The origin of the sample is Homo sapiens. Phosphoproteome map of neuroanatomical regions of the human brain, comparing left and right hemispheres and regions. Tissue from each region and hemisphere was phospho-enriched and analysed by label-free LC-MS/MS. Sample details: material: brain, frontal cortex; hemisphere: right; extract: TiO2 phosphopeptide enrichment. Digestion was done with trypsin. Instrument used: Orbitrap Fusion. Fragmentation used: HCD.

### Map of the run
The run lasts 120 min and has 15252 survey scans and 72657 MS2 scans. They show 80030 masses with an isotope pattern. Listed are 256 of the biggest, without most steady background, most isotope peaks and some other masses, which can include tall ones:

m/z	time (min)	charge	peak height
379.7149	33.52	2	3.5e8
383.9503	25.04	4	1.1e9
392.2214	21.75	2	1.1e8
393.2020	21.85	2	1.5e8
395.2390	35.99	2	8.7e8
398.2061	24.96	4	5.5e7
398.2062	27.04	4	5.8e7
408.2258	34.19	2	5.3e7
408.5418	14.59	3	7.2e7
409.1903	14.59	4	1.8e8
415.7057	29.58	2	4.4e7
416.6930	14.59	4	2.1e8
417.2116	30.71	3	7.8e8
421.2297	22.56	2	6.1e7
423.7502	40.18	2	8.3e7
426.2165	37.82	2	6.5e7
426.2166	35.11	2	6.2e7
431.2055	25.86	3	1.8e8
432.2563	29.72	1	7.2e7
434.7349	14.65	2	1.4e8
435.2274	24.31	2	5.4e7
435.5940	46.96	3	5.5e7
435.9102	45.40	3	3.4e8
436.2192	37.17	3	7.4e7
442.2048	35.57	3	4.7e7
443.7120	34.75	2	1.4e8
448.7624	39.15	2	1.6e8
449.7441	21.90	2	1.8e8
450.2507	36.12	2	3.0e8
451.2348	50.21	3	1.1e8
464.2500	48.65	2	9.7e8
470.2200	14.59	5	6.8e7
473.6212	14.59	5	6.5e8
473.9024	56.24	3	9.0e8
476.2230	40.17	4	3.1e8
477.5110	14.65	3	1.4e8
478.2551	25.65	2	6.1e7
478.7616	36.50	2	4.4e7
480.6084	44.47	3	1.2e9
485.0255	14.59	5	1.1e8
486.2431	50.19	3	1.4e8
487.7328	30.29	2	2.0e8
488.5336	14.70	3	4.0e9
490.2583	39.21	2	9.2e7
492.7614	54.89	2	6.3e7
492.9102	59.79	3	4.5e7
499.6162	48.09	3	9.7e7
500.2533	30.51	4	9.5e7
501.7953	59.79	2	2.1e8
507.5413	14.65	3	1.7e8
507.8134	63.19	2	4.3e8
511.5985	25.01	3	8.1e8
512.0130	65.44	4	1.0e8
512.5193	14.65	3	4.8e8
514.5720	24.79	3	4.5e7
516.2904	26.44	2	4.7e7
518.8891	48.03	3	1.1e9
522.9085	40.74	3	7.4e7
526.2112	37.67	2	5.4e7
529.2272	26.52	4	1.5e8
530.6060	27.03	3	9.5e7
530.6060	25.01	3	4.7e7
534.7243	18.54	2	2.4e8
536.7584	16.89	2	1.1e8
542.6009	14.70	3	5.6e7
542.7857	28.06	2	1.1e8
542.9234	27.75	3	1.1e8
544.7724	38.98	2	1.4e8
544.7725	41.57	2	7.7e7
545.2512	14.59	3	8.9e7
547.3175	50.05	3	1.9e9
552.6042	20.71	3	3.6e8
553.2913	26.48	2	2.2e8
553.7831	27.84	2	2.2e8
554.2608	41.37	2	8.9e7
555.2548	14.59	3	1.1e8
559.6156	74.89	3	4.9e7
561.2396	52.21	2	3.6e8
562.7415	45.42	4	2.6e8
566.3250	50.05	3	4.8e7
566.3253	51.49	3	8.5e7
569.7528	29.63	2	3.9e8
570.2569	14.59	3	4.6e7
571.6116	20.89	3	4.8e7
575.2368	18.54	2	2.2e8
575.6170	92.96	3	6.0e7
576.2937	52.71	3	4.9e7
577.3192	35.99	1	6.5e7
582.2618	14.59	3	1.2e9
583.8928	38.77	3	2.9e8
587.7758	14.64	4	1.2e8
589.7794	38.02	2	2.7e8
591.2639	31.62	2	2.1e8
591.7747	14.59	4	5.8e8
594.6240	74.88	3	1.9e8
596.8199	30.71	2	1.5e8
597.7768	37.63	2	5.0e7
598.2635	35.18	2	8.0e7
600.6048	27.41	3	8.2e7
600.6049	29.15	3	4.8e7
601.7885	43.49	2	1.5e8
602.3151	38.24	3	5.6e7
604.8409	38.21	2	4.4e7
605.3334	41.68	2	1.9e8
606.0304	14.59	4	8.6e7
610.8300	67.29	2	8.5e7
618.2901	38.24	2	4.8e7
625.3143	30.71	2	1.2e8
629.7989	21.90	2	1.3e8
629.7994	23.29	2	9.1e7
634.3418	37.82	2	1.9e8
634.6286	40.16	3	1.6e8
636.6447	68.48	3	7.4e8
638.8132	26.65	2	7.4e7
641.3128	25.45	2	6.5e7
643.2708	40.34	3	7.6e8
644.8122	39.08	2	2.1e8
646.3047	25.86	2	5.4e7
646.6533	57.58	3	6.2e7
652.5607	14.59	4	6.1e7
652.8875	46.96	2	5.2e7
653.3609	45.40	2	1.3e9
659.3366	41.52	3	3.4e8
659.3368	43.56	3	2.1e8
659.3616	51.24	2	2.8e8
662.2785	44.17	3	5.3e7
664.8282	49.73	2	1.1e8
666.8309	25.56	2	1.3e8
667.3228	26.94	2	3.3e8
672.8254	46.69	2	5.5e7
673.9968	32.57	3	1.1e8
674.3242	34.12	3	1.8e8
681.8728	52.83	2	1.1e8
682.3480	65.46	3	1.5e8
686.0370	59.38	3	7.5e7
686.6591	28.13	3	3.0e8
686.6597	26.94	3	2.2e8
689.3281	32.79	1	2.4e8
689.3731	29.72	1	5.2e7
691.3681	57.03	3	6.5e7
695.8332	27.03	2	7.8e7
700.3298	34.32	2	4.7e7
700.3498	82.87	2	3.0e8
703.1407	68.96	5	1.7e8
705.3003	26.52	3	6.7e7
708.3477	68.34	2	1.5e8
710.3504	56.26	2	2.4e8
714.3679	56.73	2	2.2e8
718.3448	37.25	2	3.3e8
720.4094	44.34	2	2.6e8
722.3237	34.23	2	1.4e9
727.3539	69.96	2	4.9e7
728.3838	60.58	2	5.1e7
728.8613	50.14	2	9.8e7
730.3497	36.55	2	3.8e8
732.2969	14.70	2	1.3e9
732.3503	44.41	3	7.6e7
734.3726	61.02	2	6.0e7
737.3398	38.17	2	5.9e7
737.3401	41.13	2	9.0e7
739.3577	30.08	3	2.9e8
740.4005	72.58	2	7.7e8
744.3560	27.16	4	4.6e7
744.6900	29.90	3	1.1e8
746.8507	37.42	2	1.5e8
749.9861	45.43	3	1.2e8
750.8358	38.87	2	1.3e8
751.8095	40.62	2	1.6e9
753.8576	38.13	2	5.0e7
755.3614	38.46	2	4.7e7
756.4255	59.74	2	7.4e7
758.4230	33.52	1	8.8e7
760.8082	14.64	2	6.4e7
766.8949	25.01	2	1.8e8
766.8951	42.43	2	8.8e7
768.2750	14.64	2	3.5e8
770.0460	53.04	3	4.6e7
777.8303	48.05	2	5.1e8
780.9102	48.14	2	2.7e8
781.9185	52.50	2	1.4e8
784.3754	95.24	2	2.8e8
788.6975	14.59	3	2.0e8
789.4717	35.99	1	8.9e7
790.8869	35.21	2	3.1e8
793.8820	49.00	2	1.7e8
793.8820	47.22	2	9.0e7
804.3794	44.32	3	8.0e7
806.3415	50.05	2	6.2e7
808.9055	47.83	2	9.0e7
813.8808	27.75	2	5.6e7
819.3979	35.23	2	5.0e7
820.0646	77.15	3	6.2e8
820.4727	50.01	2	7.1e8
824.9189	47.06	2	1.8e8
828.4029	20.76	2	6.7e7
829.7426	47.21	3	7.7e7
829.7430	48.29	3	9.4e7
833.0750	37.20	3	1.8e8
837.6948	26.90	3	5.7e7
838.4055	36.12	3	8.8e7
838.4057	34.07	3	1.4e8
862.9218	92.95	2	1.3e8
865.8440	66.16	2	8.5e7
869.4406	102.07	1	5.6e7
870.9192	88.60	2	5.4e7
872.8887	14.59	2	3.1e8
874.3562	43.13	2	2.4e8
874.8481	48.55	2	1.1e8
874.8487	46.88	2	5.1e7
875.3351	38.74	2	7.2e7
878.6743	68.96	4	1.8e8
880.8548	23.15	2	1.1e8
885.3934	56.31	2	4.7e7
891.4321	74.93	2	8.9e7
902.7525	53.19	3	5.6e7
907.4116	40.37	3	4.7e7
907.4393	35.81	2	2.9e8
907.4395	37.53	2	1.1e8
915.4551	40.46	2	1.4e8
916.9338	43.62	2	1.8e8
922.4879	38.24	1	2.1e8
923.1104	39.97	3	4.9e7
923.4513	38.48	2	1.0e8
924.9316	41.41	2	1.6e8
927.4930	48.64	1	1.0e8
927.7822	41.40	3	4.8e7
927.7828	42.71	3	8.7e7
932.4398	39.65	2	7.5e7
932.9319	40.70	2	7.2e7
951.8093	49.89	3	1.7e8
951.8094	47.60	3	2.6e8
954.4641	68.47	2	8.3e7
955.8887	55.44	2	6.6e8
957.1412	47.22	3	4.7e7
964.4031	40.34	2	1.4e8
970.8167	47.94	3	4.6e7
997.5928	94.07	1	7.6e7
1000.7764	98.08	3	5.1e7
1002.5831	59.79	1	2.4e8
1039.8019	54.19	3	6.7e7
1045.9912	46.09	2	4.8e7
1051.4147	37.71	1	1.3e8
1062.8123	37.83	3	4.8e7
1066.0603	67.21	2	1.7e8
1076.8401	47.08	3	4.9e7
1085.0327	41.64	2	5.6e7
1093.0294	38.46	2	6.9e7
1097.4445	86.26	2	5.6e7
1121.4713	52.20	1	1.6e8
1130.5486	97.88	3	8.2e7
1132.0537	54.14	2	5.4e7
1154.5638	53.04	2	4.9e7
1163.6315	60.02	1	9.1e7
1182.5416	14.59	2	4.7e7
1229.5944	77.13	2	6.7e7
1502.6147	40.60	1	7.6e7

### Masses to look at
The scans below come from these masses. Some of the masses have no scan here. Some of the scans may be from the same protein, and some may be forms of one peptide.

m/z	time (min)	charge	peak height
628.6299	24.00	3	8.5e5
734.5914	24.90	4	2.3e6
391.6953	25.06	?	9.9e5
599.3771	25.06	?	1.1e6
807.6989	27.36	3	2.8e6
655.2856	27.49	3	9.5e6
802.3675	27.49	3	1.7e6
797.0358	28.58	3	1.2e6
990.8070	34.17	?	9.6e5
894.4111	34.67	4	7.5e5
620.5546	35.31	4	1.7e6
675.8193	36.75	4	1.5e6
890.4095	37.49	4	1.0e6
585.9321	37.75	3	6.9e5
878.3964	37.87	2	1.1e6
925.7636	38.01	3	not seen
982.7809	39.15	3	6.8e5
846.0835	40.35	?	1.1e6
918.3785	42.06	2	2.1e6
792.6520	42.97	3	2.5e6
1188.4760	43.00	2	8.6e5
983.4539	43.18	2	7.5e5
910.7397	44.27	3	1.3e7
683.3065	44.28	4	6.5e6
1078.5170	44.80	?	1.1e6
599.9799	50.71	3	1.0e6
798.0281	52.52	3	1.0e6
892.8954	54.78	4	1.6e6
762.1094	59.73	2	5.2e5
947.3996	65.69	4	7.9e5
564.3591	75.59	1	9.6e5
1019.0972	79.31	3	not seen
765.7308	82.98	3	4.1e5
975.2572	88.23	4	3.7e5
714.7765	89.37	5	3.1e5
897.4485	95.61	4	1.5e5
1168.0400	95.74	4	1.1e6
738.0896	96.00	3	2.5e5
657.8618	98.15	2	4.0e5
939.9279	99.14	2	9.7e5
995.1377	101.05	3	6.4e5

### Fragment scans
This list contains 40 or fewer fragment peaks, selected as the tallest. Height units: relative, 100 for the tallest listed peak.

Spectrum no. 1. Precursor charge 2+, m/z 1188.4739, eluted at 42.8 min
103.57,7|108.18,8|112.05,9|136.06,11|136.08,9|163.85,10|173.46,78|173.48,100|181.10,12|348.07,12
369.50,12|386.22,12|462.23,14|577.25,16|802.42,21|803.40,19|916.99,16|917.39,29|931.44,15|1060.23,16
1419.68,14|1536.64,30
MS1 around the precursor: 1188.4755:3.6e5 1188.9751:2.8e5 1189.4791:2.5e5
Peak assignments: [(136.08, "Imm-Y"), (462.23, "y4+"), (577.25, "y5+"), (802.42, "y7+"), (917.39, "y16-H3PO4++"), (931.44, "y8+"), (1536.64, "y13-H3PO4+")]
What it could be:
  EGEEPTVYS[+79.9663]DEEEPKDESAR	85%

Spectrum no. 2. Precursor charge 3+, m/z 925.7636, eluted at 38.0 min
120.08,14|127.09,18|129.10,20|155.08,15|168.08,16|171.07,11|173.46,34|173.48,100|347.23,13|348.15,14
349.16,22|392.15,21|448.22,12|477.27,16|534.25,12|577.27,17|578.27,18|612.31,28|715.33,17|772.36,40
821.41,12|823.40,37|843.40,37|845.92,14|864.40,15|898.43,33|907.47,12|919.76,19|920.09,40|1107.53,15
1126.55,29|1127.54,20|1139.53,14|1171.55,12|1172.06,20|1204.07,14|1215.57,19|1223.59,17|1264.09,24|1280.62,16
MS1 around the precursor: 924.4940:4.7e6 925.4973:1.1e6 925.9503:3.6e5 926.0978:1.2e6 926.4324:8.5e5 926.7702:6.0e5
Peak assignments: [(168.08, "b2-H2O+"), (448.22, "y4+"), (612.31, "y13++"), (715.33, "y7+"), (772.36, "y8+"), (843.40, "y9+"), (919.76, "prec-H2O+++"), (920.09, "prec-NH3+++"), (1126.55, "y12+"), (1139.53, "y24++"), (1223.59, "y13+"), (1280.62, "y14+")]
What it could be:
  QGPSGASGERGPP[+15.9949]GP[+15.9949]MGPP[+15.9949]GLAGPP[+15.9949]GESGR	10%
  QGPSGASGERGP[+15.9949]P[+15.9949]GPMGPP[+15.9949]GLAGPP[+15.9949]GESGR	10%
  QGPSGASGERGPP[+15.9949]GPM[+15.9949]GPP[+15.9949]GLAGPP[+15.9949]GESGR	10%
The fragments leave the site open.

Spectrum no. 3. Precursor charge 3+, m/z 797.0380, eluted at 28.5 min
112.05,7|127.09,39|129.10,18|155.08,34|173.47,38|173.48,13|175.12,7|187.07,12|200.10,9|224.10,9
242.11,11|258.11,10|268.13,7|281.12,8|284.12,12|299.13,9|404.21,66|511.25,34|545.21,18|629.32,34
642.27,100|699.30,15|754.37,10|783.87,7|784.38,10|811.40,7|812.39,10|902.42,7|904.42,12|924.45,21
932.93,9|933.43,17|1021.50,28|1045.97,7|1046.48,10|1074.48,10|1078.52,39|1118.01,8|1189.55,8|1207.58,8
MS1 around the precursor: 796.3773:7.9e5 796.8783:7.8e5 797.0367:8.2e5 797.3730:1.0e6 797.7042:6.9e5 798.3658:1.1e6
Peak assignments: [(127.09, "a2+"), (129.10, "y1-H2O+"), (155.08, "b2+"), (224.10, "b3-H2O+"), (242.11, "b3+"), (258.11, "P[+15.9949]GS internal"), (268.13, "GPP[+15.9949] internal"), (281.12, "b4-H2O+"), (284.12, "P[+15.9949]GP[+15.9949] internal"), (299.13, "b4+"), (404.21, "y4+"), (629.32, "y7+"), (902.42, "y10+"), (933.43, "y21++"), (1118.01, "y25++")]
What it could be:
  GPSGPQGP[+15.9949]GGPP[+15.9949]GP[+15.9949]KGNSGEPGAP[+15.9949]GSK	20%
  GPSGPQGP[+15.9949]GGP[+15.9949]P[+15.9949]GPKGNSGEPGAP[+15.9949]GSK	15%
The fragments leave the site open.

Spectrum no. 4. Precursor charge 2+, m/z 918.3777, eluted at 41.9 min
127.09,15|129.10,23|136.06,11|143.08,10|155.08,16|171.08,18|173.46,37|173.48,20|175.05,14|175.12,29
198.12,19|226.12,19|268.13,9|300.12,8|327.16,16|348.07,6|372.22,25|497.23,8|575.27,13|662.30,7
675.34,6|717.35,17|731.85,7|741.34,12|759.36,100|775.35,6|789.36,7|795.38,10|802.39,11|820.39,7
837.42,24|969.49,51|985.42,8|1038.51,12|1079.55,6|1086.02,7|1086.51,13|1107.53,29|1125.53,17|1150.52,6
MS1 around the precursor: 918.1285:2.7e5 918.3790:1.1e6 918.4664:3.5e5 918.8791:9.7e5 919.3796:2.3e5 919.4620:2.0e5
Peak assignments: [(171.08, "b2-H2O+"), (175.12, "y1+"), (575.27, "y5+"), (662.30, "y6+"), (741.34, "y7-H2O+"), (759.36, "y7+"), (969.49, "y9+"), (1038.51, "y10-H3PO4+")]
What it could be:
  TSS[+79.9663]KESS[+79.9663]PIPSPTSDR	40%
  TS[+79.9663]SKESS[+79.9663]PIPSPTSDR	35%
  T[+79.9663]SSKESS[+79.9663]PIPSPTSDR	15%
The fragments leave the site open.

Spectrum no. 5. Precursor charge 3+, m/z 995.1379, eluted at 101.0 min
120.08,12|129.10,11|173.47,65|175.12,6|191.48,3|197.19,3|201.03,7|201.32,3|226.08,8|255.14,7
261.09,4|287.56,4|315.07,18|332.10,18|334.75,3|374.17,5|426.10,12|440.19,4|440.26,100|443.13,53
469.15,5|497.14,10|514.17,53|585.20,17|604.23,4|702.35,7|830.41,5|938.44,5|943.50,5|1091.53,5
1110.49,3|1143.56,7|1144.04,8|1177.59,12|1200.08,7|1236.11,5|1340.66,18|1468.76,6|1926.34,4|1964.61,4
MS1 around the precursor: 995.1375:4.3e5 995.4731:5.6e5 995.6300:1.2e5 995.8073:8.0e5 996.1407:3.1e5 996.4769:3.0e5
Peak assignments: [(120.08, "Imm-F"), (175.12, "y1+"), (201.03, "b2+"), (255.14, "y2-NH3+"), (261.09, "ME internal"), (315.07, "b3+"), (374.17, "IME internal"), (426.10, "b4-NH3+"), (440.26, "y4+"), (443.13, "b4+"), (497.14, "b5-NH3+"), (514.17, "b5+"), (585.20, "b6+"), (702.35, "y6+"), (830.41, "y7+"), (943.50, "y8+"), (1143.56, "y19++"), (1177.59, "y10+"), (1340.66, "y11+"), (1468.76, "y12+")]
What it could be:
  C[+39.9949]GNQAAIMELDDTLKYSFLQFDPAPR	75%

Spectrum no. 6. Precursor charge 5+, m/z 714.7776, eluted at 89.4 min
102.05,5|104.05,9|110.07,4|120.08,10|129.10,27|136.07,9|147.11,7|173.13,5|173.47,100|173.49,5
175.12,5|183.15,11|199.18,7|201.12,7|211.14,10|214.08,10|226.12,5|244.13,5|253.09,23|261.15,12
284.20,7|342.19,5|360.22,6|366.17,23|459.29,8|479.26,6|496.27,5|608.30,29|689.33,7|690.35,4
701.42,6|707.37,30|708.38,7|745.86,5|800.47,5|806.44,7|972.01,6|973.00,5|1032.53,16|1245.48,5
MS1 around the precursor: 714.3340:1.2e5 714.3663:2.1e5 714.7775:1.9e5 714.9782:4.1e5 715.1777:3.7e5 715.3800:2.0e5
Peak assignments: [(102.05, "Imm-E"), (104.05, "Imm-M"), (110.07, "Imm-H"), (129.10, "y1-H2O+"), (147.11, "y1+"), (244.13, "y2-NH3+"), (253.09, "b2+"), (261.15, "y2+"), (284.20, "LIG internal"), (360.22, "y3+"), (366.17, "b3+"), (459.29, "y4+"), (479.26, "b4+"), (608.30, "b5+"), (701.42, "y6+"), (707.37, "b6+"), (800.47, "y7+"), (806.44, "b7+")]
What it could be:
  DHIIEVVGSSMPLIGDHQDEDKQLIVELVVNK	90%

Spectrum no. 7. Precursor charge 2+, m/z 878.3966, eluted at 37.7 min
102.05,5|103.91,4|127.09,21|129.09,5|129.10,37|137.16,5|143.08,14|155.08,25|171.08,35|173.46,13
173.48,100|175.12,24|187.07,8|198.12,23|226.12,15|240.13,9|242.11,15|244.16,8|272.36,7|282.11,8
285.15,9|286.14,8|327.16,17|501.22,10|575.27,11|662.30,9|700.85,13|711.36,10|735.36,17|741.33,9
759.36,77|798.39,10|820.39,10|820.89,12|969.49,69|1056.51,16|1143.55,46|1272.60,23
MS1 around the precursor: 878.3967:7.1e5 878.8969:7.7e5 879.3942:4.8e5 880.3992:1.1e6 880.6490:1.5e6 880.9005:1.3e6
Peak assignments: [(102.05, "Imm-E"), (171.08, "b2-H2O+"), (175.12, "y1+"), (575.27, "y5+"), (662.30, "y6+"), (700.85, "y13++"), (735.36, "y14-H3PO4++"), (759.36, "y7+"), (969.49, "y9+"), (1056.51, "y10+"), (1143.55, "y11+"), (1272.60, "y12+")]
What it could be:
  TSS[+79.9663]KESSPIPSPTSDR	80%
  TS[+79.9663]SKESSPIPSPTSDR	10%
  T[+79.9663]SSKESSPIPSPTSDR	5%
The fragments leave the site open.

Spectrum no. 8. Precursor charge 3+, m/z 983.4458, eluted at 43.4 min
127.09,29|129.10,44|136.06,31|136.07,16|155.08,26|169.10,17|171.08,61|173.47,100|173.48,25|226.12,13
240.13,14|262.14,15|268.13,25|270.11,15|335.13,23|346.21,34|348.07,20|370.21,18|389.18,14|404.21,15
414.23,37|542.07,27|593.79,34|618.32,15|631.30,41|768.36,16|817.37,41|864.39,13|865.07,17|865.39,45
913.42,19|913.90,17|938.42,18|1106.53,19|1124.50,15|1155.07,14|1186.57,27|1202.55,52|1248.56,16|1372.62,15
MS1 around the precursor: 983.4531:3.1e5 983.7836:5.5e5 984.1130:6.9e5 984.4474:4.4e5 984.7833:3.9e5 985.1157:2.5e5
Peak assignments: [(129.10, "y1-H2O+"), (226.12, "GPA internal"), (268.13, "P[+15.9949]GP internal"), (346.21, "y4+"), (370.21, "P[+15.9949]GAK internal"), (593.79, "y13++"), (631.30, "y7+"), (817.37, "y9+"), (864.39, "y19++"), (1124.50, "b13+"), (1186.57, "y13+"), (1372.62, "y31-H2O++")]
What it could be:
  GEP[+15.9949]GPP[+15.9949]GPAGFAGPP[+15.9949]GADGQP[+15.9949]GAKGEP[+15.9949]GDAGAK	30%

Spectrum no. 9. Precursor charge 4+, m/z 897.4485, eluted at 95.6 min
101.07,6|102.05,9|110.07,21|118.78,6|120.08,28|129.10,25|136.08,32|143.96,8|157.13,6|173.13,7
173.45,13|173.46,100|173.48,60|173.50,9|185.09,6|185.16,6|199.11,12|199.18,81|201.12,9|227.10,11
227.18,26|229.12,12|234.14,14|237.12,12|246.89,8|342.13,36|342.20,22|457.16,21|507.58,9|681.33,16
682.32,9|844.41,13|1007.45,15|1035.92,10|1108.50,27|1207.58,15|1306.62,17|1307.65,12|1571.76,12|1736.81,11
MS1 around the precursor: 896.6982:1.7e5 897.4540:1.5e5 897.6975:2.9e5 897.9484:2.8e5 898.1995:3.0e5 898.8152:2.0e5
Peak assignments: [(102.05, "Imm-E"), (110.07, "Imm-H"), (120.08, "Imm-F"), (129.10, "y1-H2O+"), (136.08, "Imm-Y"), (173.13, "IS-CO internal"), (199.11, "PE-CO internal"), (199.18, "a2+"), (201.12, "IS internal"), (227.10, "PE internal"), (227.18, "b2+"), (229.12, "LD internal"), (234.14, "y2+"), (342.13, "DPE internal"), (342.20, "b3+"), (457.16, "DPED internal"), (681.33, "y5+"), (844.41, "y6+"), (1007.45, "y7+"), (1108.50, "y8+"), (1207.58, "y9+")]
What it could be:
  LLDPEDISVDHPDEKSIITYVVTYYHYFSK	90%

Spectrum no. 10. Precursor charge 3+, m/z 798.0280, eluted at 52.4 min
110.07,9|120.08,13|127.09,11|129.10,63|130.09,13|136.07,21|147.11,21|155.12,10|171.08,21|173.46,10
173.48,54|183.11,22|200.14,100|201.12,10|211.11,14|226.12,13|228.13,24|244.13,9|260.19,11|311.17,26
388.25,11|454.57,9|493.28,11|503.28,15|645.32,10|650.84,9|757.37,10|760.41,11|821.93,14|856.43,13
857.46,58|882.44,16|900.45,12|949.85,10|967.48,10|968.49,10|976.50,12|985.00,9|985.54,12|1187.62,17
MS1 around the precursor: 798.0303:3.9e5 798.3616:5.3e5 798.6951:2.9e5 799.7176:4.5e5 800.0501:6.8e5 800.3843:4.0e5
Peak assignments: [(129.10, "y1-H2O+"), (130.09, "y1-NH3+"), (147.11, "y1+"), (183.11, "IS-H2O internal"), (200.14, "a2+"), (201.12, "IS internal"), (211.11, "b2-NH3+"), (228.13, "b2+"), (244.13, "DK internal"), (260.19, "y2+"), (311.17, "b3-H3PO4+"), (388.25, "y3+"), (493.28, "y8++"), (503.28, "y4+"), (650.84, "y11++"), (760.41, "y6+"), (821.93, "y14++"), (856.43, "y15-H3PO4++"), (857.46, "y7+"), (1187.62, "y10+")]
What it could be:
  NLT[+79.9663]SSS[+79.9663]LNDISDKPEKDQLK	45%
  NLTSS[+79.9663]S[+79.9663]LNDISDKPEKDQLK	15%
  NLTS[+79.9663]SS[+79.9663]LNDISDKPEKDQLK	15%
  NLT[+79.9663]SS[+79.9663]SLNDISDKPEKDQLK	10%
The fragments leave the site open.

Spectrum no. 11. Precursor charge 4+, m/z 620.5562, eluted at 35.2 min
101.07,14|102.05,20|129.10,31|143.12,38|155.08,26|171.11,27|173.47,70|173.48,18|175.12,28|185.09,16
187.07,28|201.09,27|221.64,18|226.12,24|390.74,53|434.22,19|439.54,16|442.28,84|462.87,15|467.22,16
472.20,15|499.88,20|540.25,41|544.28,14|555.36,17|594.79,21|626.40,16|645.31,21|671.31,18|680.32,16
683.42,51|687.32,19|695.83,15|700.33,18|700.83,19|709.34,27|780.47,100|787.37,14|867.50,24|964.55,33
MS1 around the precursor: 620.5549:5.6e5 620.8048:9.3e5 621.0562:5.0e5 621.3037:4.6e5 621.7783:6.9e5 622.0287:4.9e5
Peak assignments: [(101.07, "a1+"), (143.12, "LG-CO internal"), (155.08, "PG internal"), (171.11, "LG internal"), (175.12, "y1+"), (185.09, "PS internal"), (187.07, "DA internal"), (221.64, "y4++"), (226.12, "PGA internal"), (390.74, "y8++"), (442.28, "y4+"), (472.20, "b13+++"), (540.25, "b5-H3PO4+"), (555.36, "y5+"), (594.79, "b12-H3PO4++"), (626.40, "y6+"), (683.42, "y7+"), (709.34, "b14-H3PO4++"), (780.47, "y8+"), (867.50, "y9+"), (964.55, "y10+")]
What it could be:
  QRDAS[+79.9663]PGRGSHGQTPSPGALPLGR	80%

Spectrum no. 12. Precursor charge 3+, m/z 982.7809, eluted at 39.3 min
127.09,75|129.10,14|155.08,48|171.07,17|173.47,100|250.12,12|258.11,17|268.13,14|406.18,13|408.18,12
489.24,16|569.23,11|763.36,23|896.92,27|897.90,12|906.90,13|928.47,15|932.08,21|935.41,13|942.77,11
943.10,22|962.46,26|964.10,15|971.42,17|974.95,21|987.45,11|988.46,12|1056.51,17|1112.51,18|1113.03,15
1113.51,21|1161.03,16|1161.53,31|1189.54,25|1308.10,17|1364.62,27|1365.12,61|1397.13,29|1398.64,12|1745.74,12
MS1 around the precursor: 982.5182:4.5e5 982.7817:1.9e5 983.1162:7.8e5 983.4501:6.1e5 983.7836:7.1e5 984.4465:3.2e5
Peak assignments: [(127.09, "a2+"), (155.08, "b2+"), (250.12, "b3-H2O+"), (258.11, "EGA internal"), (268.13, "b3+"), (489.24, "y5+"), (569.23, "b6+"), (897.90, "y19-H2O++"), (906.90, "y19++"), (935.41, "y20++"), (988.46, "b11-H2O+"), (1112.51, "y24++"), (1161.03, "y25++"), (1161.53, "y25++ M+1"), (1189.54, "y26++")]
What it could be:
  GPP[+15.9949]GPM[+15.9949]GPP[+15.9949]GLAGP[+15.9949]PGESGREGAP[+15.9949]GAEGSP[+15.9949]GR	20%
  GPP[+15.9949]GP[+15.9949]MGPP[+15.9949]GLAGP[+15.9949]PGESGREGAP[+15.9949]GAEGSP[+15.9949]GR	10%
  GPPGP[+15.9949]M[+15.9949]GPP[+15.9949]GLAGPP[+15.9949]GESGREGAP[+15.9949]GAEGSP[+15.9949]GR	5%
The fragments leave the site open.

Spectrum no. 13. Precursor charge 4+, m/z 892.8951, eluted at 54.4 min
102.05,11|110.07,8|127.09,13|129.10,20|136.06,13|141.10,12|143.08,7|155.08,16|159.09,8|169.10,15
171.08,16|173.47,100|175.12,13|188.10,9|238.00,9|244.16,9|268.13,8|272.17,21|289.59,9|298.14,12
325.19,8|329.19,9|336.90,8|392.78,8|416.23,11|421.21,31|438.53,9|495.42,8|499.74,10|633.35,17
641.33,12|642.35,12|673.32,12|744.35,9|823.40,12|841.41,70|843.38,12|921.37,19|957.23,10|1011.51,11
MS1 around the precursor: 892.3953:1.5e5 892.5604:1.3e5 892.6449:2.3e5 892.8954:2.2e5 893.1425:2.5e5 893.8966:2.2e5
Peak assignments: [(102.05, "Imm-E"), (159.09, "Imm-W"), (169.10, "b2-H3PO4+"), (175.12, "y1+"), (272.17, "y2+"), (298.14, "b3-H3PO4+"), (416.23, "y4+"), (421.21, "y8++"), (673.32, "y6+"), (744.35, "y7+"), (823.40, "y8-H2O+"), (841.41, "y8+"), (1011.51, "y10+")]
What it could be:
  VS[+79.9663]EEAESQQQWDTSKGEQVSQN[+0.9840]GLPAEQGSPR isolated at M+1	65%

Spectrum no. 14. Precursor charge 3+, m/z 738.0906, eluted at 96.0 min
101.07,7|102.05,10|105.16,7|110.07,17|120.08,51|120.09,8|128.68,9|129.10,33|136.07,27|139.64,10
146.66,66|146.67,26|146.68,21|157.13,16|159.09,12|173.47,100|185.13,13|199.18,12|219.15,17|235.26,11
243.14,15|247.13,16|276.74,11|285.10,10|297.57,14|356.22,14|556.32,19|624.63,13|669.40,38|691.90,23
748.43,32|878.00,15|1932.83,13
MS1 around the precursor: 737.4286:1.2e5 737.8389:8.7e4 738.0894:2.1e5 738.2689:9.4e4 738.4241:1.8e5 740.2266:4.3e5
Peak assignments: [(101.07, "Imm-Q"), (102.05, "Imm-E"), (247.13, "y2+"), (556.32, "b5+"), (669.40, "b6+"), (691.90, "b12++"), (748.43, "b13++")]
What it could be:
  TRQAVITKELIEIISGAAALD	90%

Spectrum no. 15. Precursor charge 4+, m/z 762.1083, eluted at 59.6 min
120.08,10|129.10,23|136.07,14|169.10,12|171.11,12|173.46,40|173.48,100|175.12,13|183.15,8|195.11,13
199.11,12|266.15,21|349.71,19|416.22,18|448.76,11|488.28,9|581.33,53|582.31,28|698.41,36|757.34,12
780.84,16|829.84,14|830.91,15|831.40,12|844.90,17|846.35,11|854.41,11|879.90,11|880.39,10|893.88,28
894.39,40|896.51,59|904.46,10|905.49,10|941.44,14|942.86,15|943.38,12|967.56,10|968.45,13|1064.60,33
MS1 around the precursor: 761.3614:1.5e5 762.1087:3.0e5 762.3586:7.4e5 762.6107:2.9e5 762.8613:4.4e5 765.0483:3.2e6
Peak assignments: [(169.10, "PA internal"), (171.11, "PT-CO internal"), (175.12, "y1+"), (195.11, "PP internal"), (199.11, "PT internal"), (266.15, "PPA internal"), (349.71, "y6++"), (416.22, "b4+"), (448.76, "y8++"), (488.28, "y4+"), (581.33, "y11++"), (582.31, "b6-H3PO4+"), (698.41, "y6+"), (780.84, "b15-H3PO4++"), (829.84, "b15++"), (846.35, "b8-H3PO4+"), (893.88, "b17-H3PO4++"), (894.39, "b17-H3PO4++ M+1"), (896.51, "y8+"), (942.86, "b17++"), (943.38, "b9-H3PO4+"), (967.56, "y9+"), (1064.60, "y10+")]
What it could be:
  SATRPS[+79.9663]PS[+79.9663]PERSSTGPEPPAPTPLLAER	65%
  SATRPS[+79.9663]PSPERSS[+79.9663]TGPEPPAPTPLLAER	10%
  SATRPS[+79.9663]PSPERS[+79.9663]STGPEPPAPTPLLAER	5%
The fragments leave the site open.

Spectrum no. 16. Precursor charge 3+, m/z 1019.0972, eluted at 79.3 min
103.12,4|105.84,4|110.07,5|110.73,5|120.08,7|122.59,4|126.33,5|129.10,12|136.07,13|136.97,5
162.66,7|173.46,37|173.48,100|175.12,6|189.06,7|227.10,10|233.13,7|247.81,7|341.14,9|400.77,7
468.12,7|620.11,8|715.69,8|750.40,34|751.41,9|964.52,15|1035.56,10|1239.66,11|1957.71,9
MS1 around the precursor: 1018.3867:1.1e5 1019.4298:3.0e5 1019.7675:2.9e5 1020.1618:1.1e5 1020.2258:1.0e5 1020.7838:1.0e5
Peak assignments: [(110.07, "Imm-H"), (120.08, "Imm-F"), (136.07, "Imm-Y"), (175.12, "y1+"), (750.40, "y6+"), (751.41, "y13++"), (964.52, "y8+"), (1035.56, "y9+"), (1239.66, "y11+")]
What it could be:
  LDPYDS[+79.9663]S[+79.9663]EDDKEYVGFATLPNQVHR	25%
  LDPY[+79.9663]DSS[+79.9663]EDDKEYVGFATLPNQVHR	15%
  LDPY[+79.9663]DS[+79.9663]SEDDKEYVGFATLPNQVHR	15%
  LDPYDS[+79.9663]SEDDKEY[+79.9663]VGFATLPNQVHR	10%
The fragments leave the site open.

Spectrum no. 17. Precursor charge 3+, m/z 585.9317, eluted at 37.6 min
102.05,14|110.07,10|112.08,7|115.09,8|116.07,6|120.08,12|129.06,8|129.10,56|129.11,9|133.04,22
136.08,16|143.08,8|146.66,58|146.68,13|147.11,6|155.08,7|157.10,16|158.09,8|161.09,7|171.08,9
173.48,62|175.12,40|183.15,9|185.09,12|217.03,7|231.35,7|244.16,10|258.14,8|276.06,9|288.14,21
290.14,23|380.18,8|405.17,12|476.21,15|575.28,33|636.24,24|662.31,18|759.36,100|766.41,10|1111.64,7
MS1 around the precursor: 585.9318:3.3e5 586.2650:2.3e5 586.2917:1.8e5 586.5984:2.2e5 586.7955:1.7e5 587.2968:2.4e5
Peak assignments: [(102.05, "Imm-E"), (158.09, "y1-NH3+"), (161.09, "a2+"), (171.08, "b2-H2O+"), (175.12, "y1+"), (288.14, "y5++"), (290.14, "y2+"), (380.18, "y7++"), (575.28, "y5+"), (662.31, "y6+"), (759.36, "y7+")]
What it could be:
  TSSKESS[+79.9663]PIPSPTSDR	50%
  TS[+79.9663]SKESSPIPSPTSDR	20%
  TSSKES[+79.9663]SPIPSPTSDR	10%
  TSS[+79.9663]KESSPIPSPTSDR	5%
The fragments leave the site open.

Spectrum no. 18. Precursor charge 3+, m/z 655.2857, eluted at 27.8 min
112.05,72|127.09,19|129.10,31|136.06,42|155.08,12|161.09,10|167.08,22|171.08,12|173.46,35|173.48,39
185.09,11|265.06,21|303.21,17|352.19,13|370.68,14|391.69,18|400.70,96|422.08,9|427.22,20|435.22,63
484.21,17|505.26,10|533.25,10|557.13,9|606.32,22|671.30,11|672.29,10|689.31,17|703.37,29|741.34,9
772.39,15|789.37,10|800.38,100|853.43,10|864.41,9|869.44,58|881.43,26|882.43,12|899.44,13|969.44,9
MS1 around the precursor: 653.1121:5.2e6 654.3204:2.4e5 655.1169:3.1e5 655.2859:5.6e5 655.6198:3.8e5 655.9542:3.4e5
Peak assignments: [(129.10, "y1-H2O+"), (161.09, "a2+"), (171.08, "b2-H2O+"), (303.21, "y2+"), (352.19, "y6++"), (435.22, "y8-H3PO4++"), (484.21, "y8++"), (505.26, "y4+"), (533.25, "b5+"), (606.32, "y5+"), (689.31, "b7-H3PO4+"), (703.37, "y6+"), (772.39, "y7-H3PO4+"), (869.44, "y8-H3PO4+"), (899.44, "b9-H3PO4+")]
What it could be:
  TSSKESS[+79.9663]PIPS[+79.9663]PTSDRK	65%
  TSSKES[+79.9663]SPIPS[+79.9663]PTSDRK	15%
  TS[+79.9663]SKESSPIPS[+79.9663]PTSDRK	10%
The fragments leave the site open.

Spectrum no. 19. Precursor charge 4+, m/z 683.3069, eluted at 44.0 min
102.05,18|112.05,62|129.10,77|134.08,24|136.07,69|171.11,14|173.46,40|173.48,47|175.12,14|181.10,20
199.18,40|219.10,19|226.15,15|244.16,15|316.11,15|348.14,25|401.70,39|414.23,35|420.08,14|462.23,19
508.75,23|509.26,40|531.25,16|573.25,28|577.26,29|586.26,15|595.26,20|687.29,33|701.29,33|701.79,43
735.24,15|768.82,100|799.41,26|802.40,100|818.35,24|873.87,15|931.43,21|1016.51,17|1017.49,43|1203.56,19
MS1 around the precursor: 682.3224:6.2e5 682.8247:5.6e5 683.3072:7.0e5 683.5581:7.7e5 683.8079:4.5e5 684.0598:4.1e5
Compared with scan 1, this peptide measures about 354.27 Da heavier. The peaks in common include that scan's y4+, y5+, y7+ and y8+.
Peak assignments: [(102.05, "Imm-E"), (136.07, "Imm-Y"), (175.12, "y1+"), (199.18, "a2+"), (226.15, "PK internal"), (316.11, "EGE internal"), (401.70, "y7++"), (462.23, "y4+"), (577.26, "y5+"), (586.26, "y10-H2O++"), (595.26, "y10++"), (687.29, "y12-H3PO4++"), (768.82, "y13-H3PO4++"), (799.41, "b7+"), (802.40, "y7+"), (818.35, "y14-H3PO4++"), (931.43, "y8+")]
What it could be:
  LLKEGEEPTVYS[+79.9663]DEEEPKDESAR	90%

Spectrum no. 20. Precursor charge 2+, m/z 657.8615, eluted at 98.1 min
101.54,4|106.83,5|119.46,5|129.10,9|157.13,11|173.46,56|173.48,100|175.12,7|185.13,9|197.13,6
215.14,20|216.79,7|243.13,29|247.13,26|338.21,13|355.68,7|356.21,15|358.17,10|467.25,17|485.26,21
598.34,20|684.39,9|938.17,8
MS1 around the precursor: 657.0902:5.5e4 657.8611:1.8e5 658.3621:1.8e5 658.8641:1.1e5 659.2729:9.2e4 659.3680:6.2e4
Peak assignments: [(215.14, "a2+"), (243.13, "b2+"), (247.13, "y2+"), (338.21, "b3-H2O+"), (356.21, "b3+"), (467.25, "b4-H2O+"), (485.26, "b4+"), (598.34, "b5+")]
What it could be:
  ELIEIISGAAALD	90%

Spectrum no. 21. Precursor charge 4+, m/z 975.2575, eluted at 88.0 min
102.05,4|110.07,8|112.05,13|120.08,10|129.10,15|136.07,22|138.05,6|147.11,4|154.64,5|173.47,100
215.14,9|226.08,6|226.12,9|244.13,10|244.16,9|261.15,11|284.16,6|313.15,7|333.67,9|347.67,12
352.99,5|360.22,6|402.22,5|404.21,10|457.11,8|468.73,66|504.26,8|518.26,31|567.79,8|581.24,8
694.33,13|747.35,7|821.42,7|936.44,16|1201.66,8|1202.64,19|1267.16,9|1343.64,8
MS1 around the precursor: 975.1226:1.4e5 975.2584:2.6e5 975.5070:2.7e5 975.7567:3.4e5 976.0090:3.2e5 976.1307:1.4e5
Compared with scan 6, this peptide measures about 328.15 Da heavier. Shared peaks include that scan's y1+, y2+ and y3+. Shifted by that mass: scan 6's b2+ to 581.24 (b5+ here), b3+ to 694.33 (b6+ here), b5+ to 936.44 (b8+ here).
Peak assignments: [(102.05, "Imm-E"), (110.07, "Imm-H"), (129.10, "y1-H2O+"), (147.11, "y1+"), (244.13, "y2-NH3+"), (261.15, "y2+"), (347.67, "b6++"), (360.22, "y3+"), (404.21, "b7++"), (468.73, "b8++"), (518.26, "b9++"), (567.79, "b10++"), (581.24, "b5+"), (694.33, "b6+"), (936.44, "b8+"), (1201.66, "y21++"), (1267.16, "y22++")]
What it could be:
  DGRDHIIEVVGSSMPLIGDHQDEDKQLIVELVVNK	90%

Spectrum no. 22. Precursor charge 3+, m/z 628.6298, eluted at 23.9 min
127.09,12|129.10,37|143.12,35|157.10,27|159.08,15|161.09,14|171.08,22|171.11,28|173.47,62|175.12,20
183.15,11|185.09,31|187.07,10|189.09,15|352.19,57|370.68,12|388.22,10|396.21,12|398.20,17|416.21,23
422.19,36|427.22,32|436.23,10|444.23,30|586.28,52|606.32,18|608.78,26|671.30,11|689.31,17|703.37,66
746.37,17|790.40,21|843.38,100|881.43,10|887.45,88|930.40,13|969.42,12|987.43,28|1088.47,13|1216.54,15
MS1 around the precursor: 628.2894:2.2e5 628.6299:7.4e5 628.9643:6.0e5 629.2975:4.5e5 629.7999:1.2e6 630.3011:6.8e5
Peak assignments: [(129.10, "y1-H2O+"), (161.09, "a2+"), (171.08, "b2-H2O+"), (189.09, "b2+"), (352.19, "y6++"), (444.23, "y8++"), (606.32, "y5+"), (689.31, "b7-H3PO4+"), (703.37, "y6+"), (790.40, "y7+"), (887.45, "y8+")]
What it could be:
  TSSKESS[+79.9663]PIPSPTSDRK	55%
  TSSKES[+79.9663]SPIPSPTSDRK	15%
  TSS[+79.9663]KESSPIPSPTSDRK	10%
The fragments leave the site open.

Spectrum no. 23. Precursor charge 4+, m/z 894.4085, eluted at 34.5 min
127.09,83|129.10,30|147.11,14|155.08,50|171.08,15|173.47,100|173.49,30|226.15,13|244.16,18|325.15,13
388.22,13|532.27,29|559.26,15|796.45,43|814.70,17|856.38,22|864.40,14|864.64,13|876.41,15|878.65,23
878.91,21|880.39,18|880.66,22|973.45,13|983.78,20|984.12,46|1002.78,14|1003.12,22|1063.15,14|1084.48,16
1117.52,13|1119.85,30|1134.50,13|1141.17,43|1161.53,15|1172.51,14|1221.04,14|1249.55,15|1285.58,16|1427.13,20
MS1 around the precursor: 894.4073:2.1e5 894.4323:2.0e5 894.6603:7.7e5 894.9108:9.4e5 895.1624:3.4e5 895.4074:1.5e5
Peak assignments: [(127.09, "a2+"), (129.10, "y1-H2O+"), (147.11, "y1+"), (155.08, "b2+"), (325.15, "b4+"), (388.22, "y4+"), (532.27, "y6+"), (559.26, "y12++"), (973.45, "y10+"), (983.78, "y32+++"), (984.12, "y32+++ M+1"), (1002.78, "y33+++"), (1117.52, "y12+"), (1134.50, "b13+"), (1172.51, "y25++"), (1221.04, "y26++"), (1249.55, "y27++")]
What it could be:
  GPP[+15.9949]GPM[+15.9949]GPP[+15.9949]GLAGPP[+15.9949]GESGREGAP[+15.9949]GAEGSP[+15.9949]GRDGSP[+15.9949]GAK	20%
  GPP[+15.9949]GPMGP[+15.9949]P[+15.9949]GLAGPP[+15.9949]GESGREGAP[+15.9949]GAEGSP[+15.9949]GRDGSP[+15.9949]GAK	15%
The fragments leave the site open.

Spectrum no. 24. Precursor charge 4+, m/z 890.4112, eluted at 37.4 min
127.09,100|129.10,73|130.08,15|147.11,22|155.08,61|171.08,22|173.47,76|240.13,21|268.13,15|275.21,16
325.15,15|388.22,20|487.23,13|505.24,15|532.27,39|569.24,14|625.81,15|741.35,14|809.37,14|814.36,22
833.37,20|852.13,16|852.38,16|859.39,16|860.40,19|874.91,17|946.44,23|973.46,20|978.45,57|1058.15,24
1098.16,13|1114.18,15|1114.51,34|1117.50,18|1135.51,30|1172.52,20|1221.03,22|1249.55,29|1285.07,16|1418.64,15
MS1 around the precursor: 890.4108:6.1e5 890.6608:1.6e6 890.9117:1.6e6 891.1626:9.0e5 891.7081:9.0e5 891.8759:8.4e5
Peak assignments: [(127.09, "a2+"), (129.10, "y1-H2O+"), (130.08, "y1-NH3+"), (147.11, "y1+"), (155.08, "b2+"), (171.08, "P[+15.9949]G internal"), (240.13, "a3+"), (268.13, "b3+"), (325.15, "b4+"), (388.22, "y4+"), (487.23, "y10++"), (505.24, "b6-CH4SO+"), (532.27, "y6+"), (569.24, "b6+"), (814.36, "y26+++"), (833.37, "y27+++"), (860.40, "y9+"), (973.46, "y10+"), (978.45, "y32+++"), (1114.51, "b37+++"), (1117.50, "y12+"), (1135.51, "y37+++"), (1172.52, "y25++"), (1221.03, "y26++"), (1249.55, "y27++"), (1285.07, "y28++"), (1418.64, "y31++")]
What it could be:
  GPP[+15.9949]GPM[+15.9949]GPPGLAGPP[+15.9949]GESGREGAP[+15.9949]GAEGSP[+15.9949]GRDGSP[+15.9949]GAK	10%
  GPP[+15.9949]GPMGPP[+15.9949]GLAGPP[+15.9949]GESGREGAP[+15.9949]GAEGSP[+15.9949]GRDGSP[+15.9949]GAK	10%
  GPP[+15.9949]GP[+15.9949]MGPPGLAGPP[+15.9949]GESGREGAP[+15.9949]GAEGSP[+15.9949]GRDGSP[+15.9949]GAK	10%
The fragments leave the site open.

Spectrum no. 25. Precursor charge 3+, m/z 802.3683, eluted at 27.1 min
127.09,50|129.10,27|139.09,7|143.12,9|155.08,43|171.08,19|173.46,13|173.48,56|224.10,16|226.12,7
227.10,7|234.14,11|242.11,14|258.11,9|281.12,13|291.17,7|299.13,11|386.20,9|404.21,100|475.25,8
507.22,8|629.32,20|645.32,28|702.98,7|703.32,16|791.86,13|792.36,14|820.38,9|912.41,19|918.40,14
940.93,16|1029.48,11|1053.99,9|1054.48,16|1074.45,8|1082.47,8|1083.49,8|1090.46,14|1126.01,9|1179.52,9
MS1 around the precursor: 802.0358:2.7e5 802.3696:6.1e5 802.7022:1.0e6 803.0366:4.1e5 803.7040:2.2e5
Peak assignments: [(127.09, "a2+"), (129.10, "y1-H2O+"), (155.08, "b2+"), (224.10, "b3-H2O+"), (226.12, "PGA internal"), (234.14, "y2+"), (242.11, "b3+"), (281.12, "b4-H2O+"), (291.17, "y3+"), (299.13, "b4+"), (507.22, "b6-NH3+"), (792.36, "b10+"), (1053.99, "y23++"), (1082.47, "y24++"), (1126.01, "y25++")]
What it could be:
  GPSGPQGPGGPPGPKGNS[+79.9663]GEPGAPGSK	60%

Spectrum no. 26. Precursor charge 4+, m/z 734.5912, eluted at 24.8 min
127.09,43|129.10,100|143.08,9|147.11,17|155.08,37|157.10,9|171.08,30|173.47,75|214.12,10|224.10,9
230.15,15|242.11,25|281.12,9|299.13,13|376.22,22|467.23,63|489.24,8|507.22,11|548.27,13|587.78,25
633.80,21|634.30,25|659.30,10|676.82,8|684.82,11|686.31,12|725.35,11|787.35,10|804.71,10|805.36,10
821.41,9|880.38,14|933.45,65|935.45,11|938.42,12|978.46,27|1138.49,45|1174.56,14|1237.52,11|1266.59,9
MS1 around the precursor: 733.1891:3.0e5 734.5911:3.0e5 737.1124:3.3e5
Peak assignments: [(127.09, "a2+"), (129.10, "y1-H2O+"), (147.11, "y1+"), (155.08, "b2+"), (214.12, "a3+"), (224.10, "b3-H2O+"), (242.11, "b3+"), (281.12, "b4-H2O+"), (299.13, "b4+"), (376.22, "y4+"), (507.22, "b6-NH3+"), (548.27, "y6+")]
What it could be:
  GPSGPQGPGGPPGPKGNS[+79.9663]GEPGAPGSKGDTGAK isolated at M+1	35%
  GPSGPQGPGGPPGPKGNSGEPGAPGS[+79.9663]KGDTGAK isolated at M+1	25%
The fragments leave the site open.

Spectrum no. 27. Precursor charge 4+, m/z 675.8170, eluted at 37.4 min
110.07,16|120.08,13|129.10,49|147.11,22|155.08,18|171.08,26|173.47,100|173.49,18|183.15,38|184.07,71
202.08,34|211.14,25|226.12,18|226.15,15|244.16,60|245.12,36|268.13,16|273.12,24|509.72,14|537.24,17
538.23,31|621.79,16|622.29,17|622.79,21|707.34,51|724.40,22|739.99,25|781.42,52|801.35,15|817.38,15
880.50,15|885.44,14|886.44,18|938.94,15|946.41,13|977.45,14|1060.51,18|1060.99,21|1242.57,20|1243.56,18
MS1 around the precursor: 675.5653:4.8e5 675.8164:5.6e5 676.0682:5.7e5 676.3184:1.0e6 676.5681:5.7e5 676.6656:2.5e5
Peak assignments: [(110.07, "Imm-H"), (120.08, "Imm-F"), (129.10, "y1-H2O+"), (147.11, "y1+"), (184.07, "b3-H2O+"), (202.08, "b3+"), (226.12, "GAP internal"), (226.15, "y2-H2O+"), (244.16, "y2+"), (245.12, "a4+"), (273.12, "b4+"), (621.79, "y13++"), (622.29, "y13++ M+1"), (622.79, "y13++ M+2"), (739.99, "y22+++"), (885.44, "y8+"), (1060.51, "y22-H3PO4++"), (1242.57, "y13+")]
What it could be:
  GSGAPLPPS[+79.9663]GSKDQVGGGGEFGGHDKPK	45%
  GSGAPLPPSGS[+79.9663]KDQVGGGGEFGGHDKPK	40%
The fragments leave the site open.

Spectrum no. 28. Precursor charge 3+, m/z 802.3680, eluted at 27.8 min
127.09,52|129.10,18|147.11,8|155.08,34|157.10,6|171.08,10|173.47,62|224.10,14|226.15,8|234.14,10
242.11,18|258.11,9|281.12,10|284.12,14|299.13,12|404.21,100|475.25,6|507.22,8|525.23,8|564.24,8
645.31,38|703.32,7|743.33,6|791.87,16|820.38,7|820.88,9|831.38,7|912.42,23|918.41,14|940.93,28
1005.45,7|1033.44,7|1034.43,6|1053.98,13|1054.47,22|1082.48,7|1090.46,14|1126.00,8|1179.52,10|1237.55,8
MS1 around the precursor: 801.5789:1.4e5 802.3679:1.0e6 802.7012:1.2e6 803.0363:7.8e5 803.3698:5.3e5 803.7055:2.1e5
Peak assignments: [(127.09, "a2+"), (129.10, "y1-H2O+"), (147.11, "y1+"), (155.08, "b2+"), (224.10, "b3-H2O+"), (234.14, "y2+"), (242.11, "b3+"), (281.12, "b4-H2O+"), (284.12, "GEP internal"), (299.13, "b4+"), (507.22, "b6-NH3+"), (564.24, "b7-NH3+"), (1005.45, "y22++"), (1053.98, "y23++"), (1082.48, "y24++"), (1126.00, "y25++")]
What it could be:
  GPSGPQGPGGPPGPKGNS[+79.9663]GEPGAPGSK	55%

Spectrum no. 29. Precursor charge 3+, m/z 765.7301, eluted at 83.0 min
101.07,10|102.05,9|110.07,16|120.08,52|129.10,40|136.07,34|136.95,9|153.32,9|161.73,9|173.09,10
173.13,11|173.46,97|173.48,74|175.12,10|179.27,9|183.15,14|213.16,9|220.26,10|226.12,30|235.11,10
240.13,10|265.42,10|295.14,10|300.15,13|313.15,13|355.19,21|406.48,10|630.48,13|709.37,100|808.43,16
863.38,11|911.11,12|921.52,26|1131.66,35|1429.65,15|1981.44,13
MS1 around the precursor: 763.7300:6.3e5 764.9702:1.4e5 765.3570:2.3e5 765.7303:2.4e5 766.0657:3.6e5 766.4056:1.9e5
Peak assignments: [(101.07, "Imm-Q"), (102.05, "Imm-E"), (110.07, "Imm-H"), (175.12, "y1+"), (226.12, "b3-H2O+"), (355.19, "y6++"), (709.37, "y6+"), (808.43, "y7+"), (921.52, "y8+"), (1131.66, "y10+")]
What it could be:
  GSVIS[+79.9663]PTELEAPILVPHTAQR	70%
  GS[+79.9663]VISPTELEAPILVPHTAQR	10%
The fragments leave the site open.

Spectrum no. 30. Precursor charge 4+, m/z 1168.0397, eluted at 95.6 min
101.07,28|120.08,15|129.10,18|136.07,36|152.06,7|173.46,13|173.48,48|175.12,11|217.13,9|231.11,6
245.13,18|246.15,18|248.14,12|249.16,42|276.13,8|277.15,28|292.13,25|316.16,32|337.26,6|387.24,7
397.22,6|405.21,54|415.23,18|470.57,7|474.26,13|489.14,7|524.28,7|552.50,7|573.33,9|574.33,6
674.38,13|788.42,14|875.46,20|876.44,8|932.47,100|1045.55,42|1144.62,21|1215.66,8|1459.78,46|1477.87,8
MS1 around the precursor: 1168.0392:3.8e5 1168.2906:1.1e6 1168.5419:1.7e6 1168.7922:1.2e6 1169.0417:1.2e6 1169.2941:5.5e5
Peak assignments: [(101.07, "Imm-Q"), (120.08, "Imm-F"), (136.07, "Imm-Y"), (175.12, "y1+"), (217.13, "FP-CO internal"), (245.13, "FP internal"), (246.15, "y2+"), (248.14, "QF-CO internal"), (249.16, "a2+"), (276.13, "QF internal"), (277.15, "b2+"), (292.13, "YQ internal"), (316.16, "PFA internal"), (405.21, "b3+"), (415.23, "PFAV internal"), (474.26, "y4+"), (489.14, "DEDE internal"), (573.33, "y5+"), (674.38, "y6+"), (788.42, "y7+"), (875.46, "y8+"), (932.47, "y9+"), (1045.55, "y10+"), (1144.62, "y11+"), (1215.66, "y12+"), (1459.78, "y14+")]
What it could be:
  IYQFPDC[+57.0215]DS[+79.9663]DEDEDFKLQDQALKESIPFAVIGSNTVVEAR	45%
  IYQFPDC[+57.0215]DSDEDEDFKLQDQALKES[+79.9663]IPFAVIGSNTVVEAR	45%
The fragments leave the site open.

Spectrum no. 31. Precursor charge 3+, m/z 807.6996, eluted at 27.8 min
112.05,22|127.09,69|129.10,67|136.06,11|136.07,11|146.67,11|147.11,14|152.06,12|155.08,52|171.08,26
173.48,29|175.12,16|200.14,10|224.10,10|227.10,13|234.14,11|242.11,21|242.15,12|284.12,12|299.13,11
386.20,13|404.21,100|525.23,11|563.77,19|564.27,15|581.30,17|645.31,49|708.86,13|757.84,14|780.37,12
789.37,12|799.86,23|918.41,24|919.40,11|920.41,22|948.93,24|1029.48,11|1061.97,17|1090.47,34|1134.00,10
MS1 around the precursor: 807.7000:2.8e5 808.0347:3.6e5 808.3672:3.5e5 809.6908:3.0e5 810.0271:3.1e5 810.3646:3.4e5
Peak assignments: [(127.09, "a2+"), (129.10, "y1-H2O+"), (147.11, "y1+"), (155.08, "b2+"), (171.08, "GP[+15.9949] internal"), (224.10, "b3-H2O+"), (227.10, "P[+15.9949]P[+15.9949] internal"), (234.14, "y2+"), (242.11, "b3+"), (284.12, "GP[+15.9949]P[+15.9949] internal"), (299.13, "b4+"), (386.20, "y4-H2O+"), (404.21, "y4+"), (645.31, "y7+"), (918.41, "y10+"), (1061.97, "y23++"), (1134.00, "y25++")]
What it could be:
  GPSGP[+15.9949]QGP[+15.9949]GGP[+15.9949]P[+15.9949]GPKGNSGEP[+15.9949]GAP[+15.9949]GSK	10%
  GPSGPQGP[+15.9949]GGP[+15.9949]P[+15.9949]GP[+15.9949]KGNSGEP[+15.9949]GAP[+15.9949]GSK	10%
  GPSGP[+15.9949]QGP[+15.9949]GGPP[+15.9949]GP[+15.9949]KGNSGEP[+15.9949]GAP[+15.9949]GSK	10%
The fragments leave the site open.

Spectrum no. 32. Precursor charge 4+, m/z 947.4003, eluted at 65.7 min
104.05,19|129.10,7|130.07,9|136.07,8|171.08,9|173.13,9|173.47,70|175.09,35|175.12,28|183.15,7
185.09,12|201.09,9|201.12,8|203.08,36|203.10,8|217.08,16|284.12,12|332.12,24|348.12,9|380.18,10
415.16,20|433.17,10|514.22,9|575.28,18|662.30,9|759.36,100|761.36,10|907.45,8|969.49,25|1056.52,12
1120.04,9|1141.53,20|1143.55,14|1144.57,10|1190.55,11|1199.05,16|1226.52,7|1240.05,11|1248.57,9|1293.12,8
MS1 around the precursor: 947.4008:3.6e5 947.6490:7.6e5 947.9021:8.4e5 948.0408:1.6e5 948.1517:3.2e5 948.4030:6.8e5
Peak assignments: [(104.05, "Imm-M"), (173.13, "TV-CO internal"), (175.09, "a2+"), (175.12, "y1+"), (185.09, "SP internal"), (201.09, "AE internal"), (201.12, "TV internal"), (203.08, "b2+"), (217.08, "DT internal"), (332.12, "b3+"), (380.18, "y7++"), (415.16, "b4-H2O+"), (514.22, "b5-H2O+"), (575.28, "y5+"), (662.30, "y6+"), (759.36, "y7+"), (907.45, "y17-H3PO4++"), (969.49, "y9+"), (1056.52, "y10+"), (1143.55, "y11+")]
What it could be:
  MAETVDTS[+79.9663]EMVNGATEQRTSS[+79.9663]KESSPIPSPTSDR isolated at M+1	10%
  MAETVDTSEMVNGAT[+79.9663]EQRTSS[+79.9663]KESSPIPSPTSDR isolated at M+1	10%
  MAETVDTS[+79.9663]EMVNGATEQRTS[+79.9663]SKESSPIPSPTSDR isolated at M+1	10%
  MAETVDTSEMVNGAT[+79.9663]EQRTS[+79.9663]SKESSPIPSPTSDR isolated at M+1	10%
The fragments leave the site open.

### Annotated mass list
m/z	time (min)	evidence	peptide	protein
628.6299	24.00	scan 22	TSSKESS[+79.9663]PIPSPTSDRK (site uncertain)	SPTBN1
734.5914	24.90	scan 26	GPSGPQGPGGPPGPKGNS[+79.9663]GEPGAPGSKGDTGAK isolated at M+1 (only a guess)	COL1A1, if the peptide is right
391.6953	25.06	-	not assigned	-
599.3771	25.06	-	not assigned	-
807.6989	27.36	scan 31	GPSGP[+15.9949]QGP[+15.9949]GGP[+15.9949]P[+15.9949]GPKGNSGEP[+15.9949]GAP[+15.9949]GSK (only a guess)	COL1A1, if the peptide is right
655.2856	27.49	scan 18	TSSKESS[+79.9663]PIPS[+79.9663]PTSDRK (site uncertain)	SPTBN1
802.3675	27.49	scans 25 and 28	GPSGPQGPGGPPGPKGNS[+79.9663]GEPGAPGSK (uncertain)	COL1A1, if the peptide is right
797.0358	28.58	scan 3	GPSGPQGP[+15.9949]GGPP[+15.9949]GP[+15.9949]KGNSGEPGAP[+15.9949]GSK (only a guess)	COL1A1, if the peptide is right
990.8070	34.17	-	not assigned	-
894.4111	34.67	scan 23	GPP[+15.9949]GPM[+15.9949]GPP[+15.9949]GLAGPP[+15.9949]GESGREGAP[+15.9949]GAEGSP[+15.9949]GRDGSP[+15.9949]GAK (only a guess)	COL1A1, if the peptide is right
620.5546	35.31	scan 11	QRDAS[+79.9663]PGRGSHGQTPSPGALPLGR (uncertain)	SYN1, if the peptide is right
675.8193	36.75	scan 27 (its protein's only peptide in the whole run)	GSGAPLPPS[+79.9663]GSKDQVGGGGEFGGHDKPK (site uncertain)	SLC32A1 (rests on one peptide)
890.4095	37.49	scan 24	GPP[+15.9949]GPM[+15.9949]GPPGLAGPP[+15.9949]GESGREGAP[+15.9949]GAEGSP[+15.9949]GRDGSP[+15.9949]GAK (only a guess)	COL1A1, if the peptide is right
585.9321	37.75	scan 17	TSSKESS[+79.9663]PIPSPTSDR (site uncertain)	SPTBN1
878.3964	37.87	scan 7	TSS[+79.9663]KESSPIPSPTSDR (site uncertain)	SPTBN1
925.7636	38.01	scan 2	QGPSGASGERGPP[+15.9949]GP[+15.9949]MGPP[+15.9949]GLAGPP[+15.9949]GESGR (only a guess)	COL1A1, if the peptide is right
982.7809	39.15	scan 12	GPP[+15.9949]GPM[+15.9949]GPP[+15.9949]GLAGP[+15.9949]PGESGREGAP[+15.9949]GAEGSP[+15.9949]GR (only a guess)	COL1A1, if the peptide is right
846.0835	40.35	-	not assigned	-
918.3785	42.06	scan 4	TSS[+79.9663]KESS[+79.9663]PIPSPTSDR (site uncertain)	SPTBN1
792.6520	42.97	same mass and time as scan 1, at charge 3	EGEEPTVYS[+79.9663]DEEEPKDESAR	PGRMC1
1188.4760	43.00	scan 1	EGEEPTVYS[+79.9663]DEEEPKDESAR	PGRMC1
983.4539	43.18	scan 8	GEP[+15.9949]GPP[+15.9949]GPAGFAGPP[+15.9949]GADGQP[+15.9949]GAKGEP[+15.9949]GDAGAK (only a guess)	COL1A1, if the peptide is right
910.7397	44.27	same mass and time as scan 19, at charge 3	LLKEGEEPTVYS[+79.9663]DEEEPKDESAR	PGRMC1
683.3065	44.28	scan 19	LLKEGEEPTVYS[+79.9663]DEEEPKDESAR	PGRMC1
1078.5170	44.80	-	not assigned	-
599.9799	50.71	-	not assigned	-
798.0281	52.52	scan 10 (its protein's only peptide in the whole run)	NLT[+79.9663]SSS[+79.9663]LNDISDKPEKDQLK (site uncertain)	SLC4A4 (rests on one peptide)
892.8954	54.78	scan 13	VS[+79.9663]EEAESQQQWDTSKGEQVSQN[+0.9840]GLPAEQGSPR isolated at M+1 (uncertain)	SPTBN1, if the peptide is right
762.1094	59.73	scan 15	SATRPS[+79.9663]PS[+79.9663]PERSSTGPEPPAPTPLLAER (uncertain)	SRRM2, if the peptide is right
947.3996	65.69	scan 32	MAETVDTS[+79.9663]EMVNGATEQRTSS[+79.9663]KESSPIPSPTSDR isolated at M+1 (only a guess)	SPTBN1, if the peptide is right
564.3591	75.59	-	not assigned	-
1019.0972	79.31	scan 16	LDPYDS[+79.9663]S[+79.9663]EDDKEYVGFATLPNQVHR (only a guess)	SEPTIN4, if the peptide is right
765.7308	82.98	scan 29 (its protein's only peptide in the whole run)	GSVIS[+79.9663]PTELEAPILVPHTAQR (site uncertain)	VPS52 (rests on one peptide)
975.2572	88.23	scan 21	DGRDHIIEVVGSSMPLIGDHQDEDKQLIVELVVNK	SYN1
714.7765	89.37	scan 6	DHIIEVVGSSMPLIGDHQDEDKQLIVELVVNK	SYN1
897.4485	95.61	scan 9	LLDPEDISVDHPDEKSIITYVVTYYHYFSK	SPTBN1
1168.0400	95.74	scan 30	IYQFPDC[+57.0215]DS[+79.9663]DEDEDFKLQDQALKESIPFAVIGSNTVVEAR (site uncertain)	SEPTIN4
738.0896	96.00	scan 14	TRQAVITKELIEIISGAAALD	ATP5F1C
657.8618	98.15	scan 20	ELIEIISGAAALD	ATP5F1C
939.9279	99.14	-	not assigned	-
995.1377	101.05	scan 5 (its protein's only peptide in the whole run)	C[+39.9949]GNQAAIMELDDTLKYSFLQFDPAPR (uncertain)	PPP2CA (or a close relative), if the peptide is right (rests on one peptide)

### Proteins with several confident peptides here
- Scans 1 and 19: 2 peptides of Membrane-associated progesterone receptor component 1 (PGRMC1, O00264). These scans cover residues 170-192 of its 195 residues.
- Scans 4, 7, 9, 17, 18 and 22: 3 peptides of Spectrin beta chain, non-erythrocytic 1 (SPTBN1, Q01082). These scans cover residues 250-279 and 2159-2175 of its 2364 residues. Scans 13 and 32 may belong here too.
- Scans 6 and 21: 2 peptides of Synapsin-1 (SYN1, P17600). These scans cover residues 379-413 of its 705 residues. Scan 11 may belong here too.
- Scans 14 and 20: 2 peptides of ATP synthase F(1) complex subunit gamma, mitochondrial (ATP5F1C, P36542). These scans cover residues 278-298 of its 298 residues.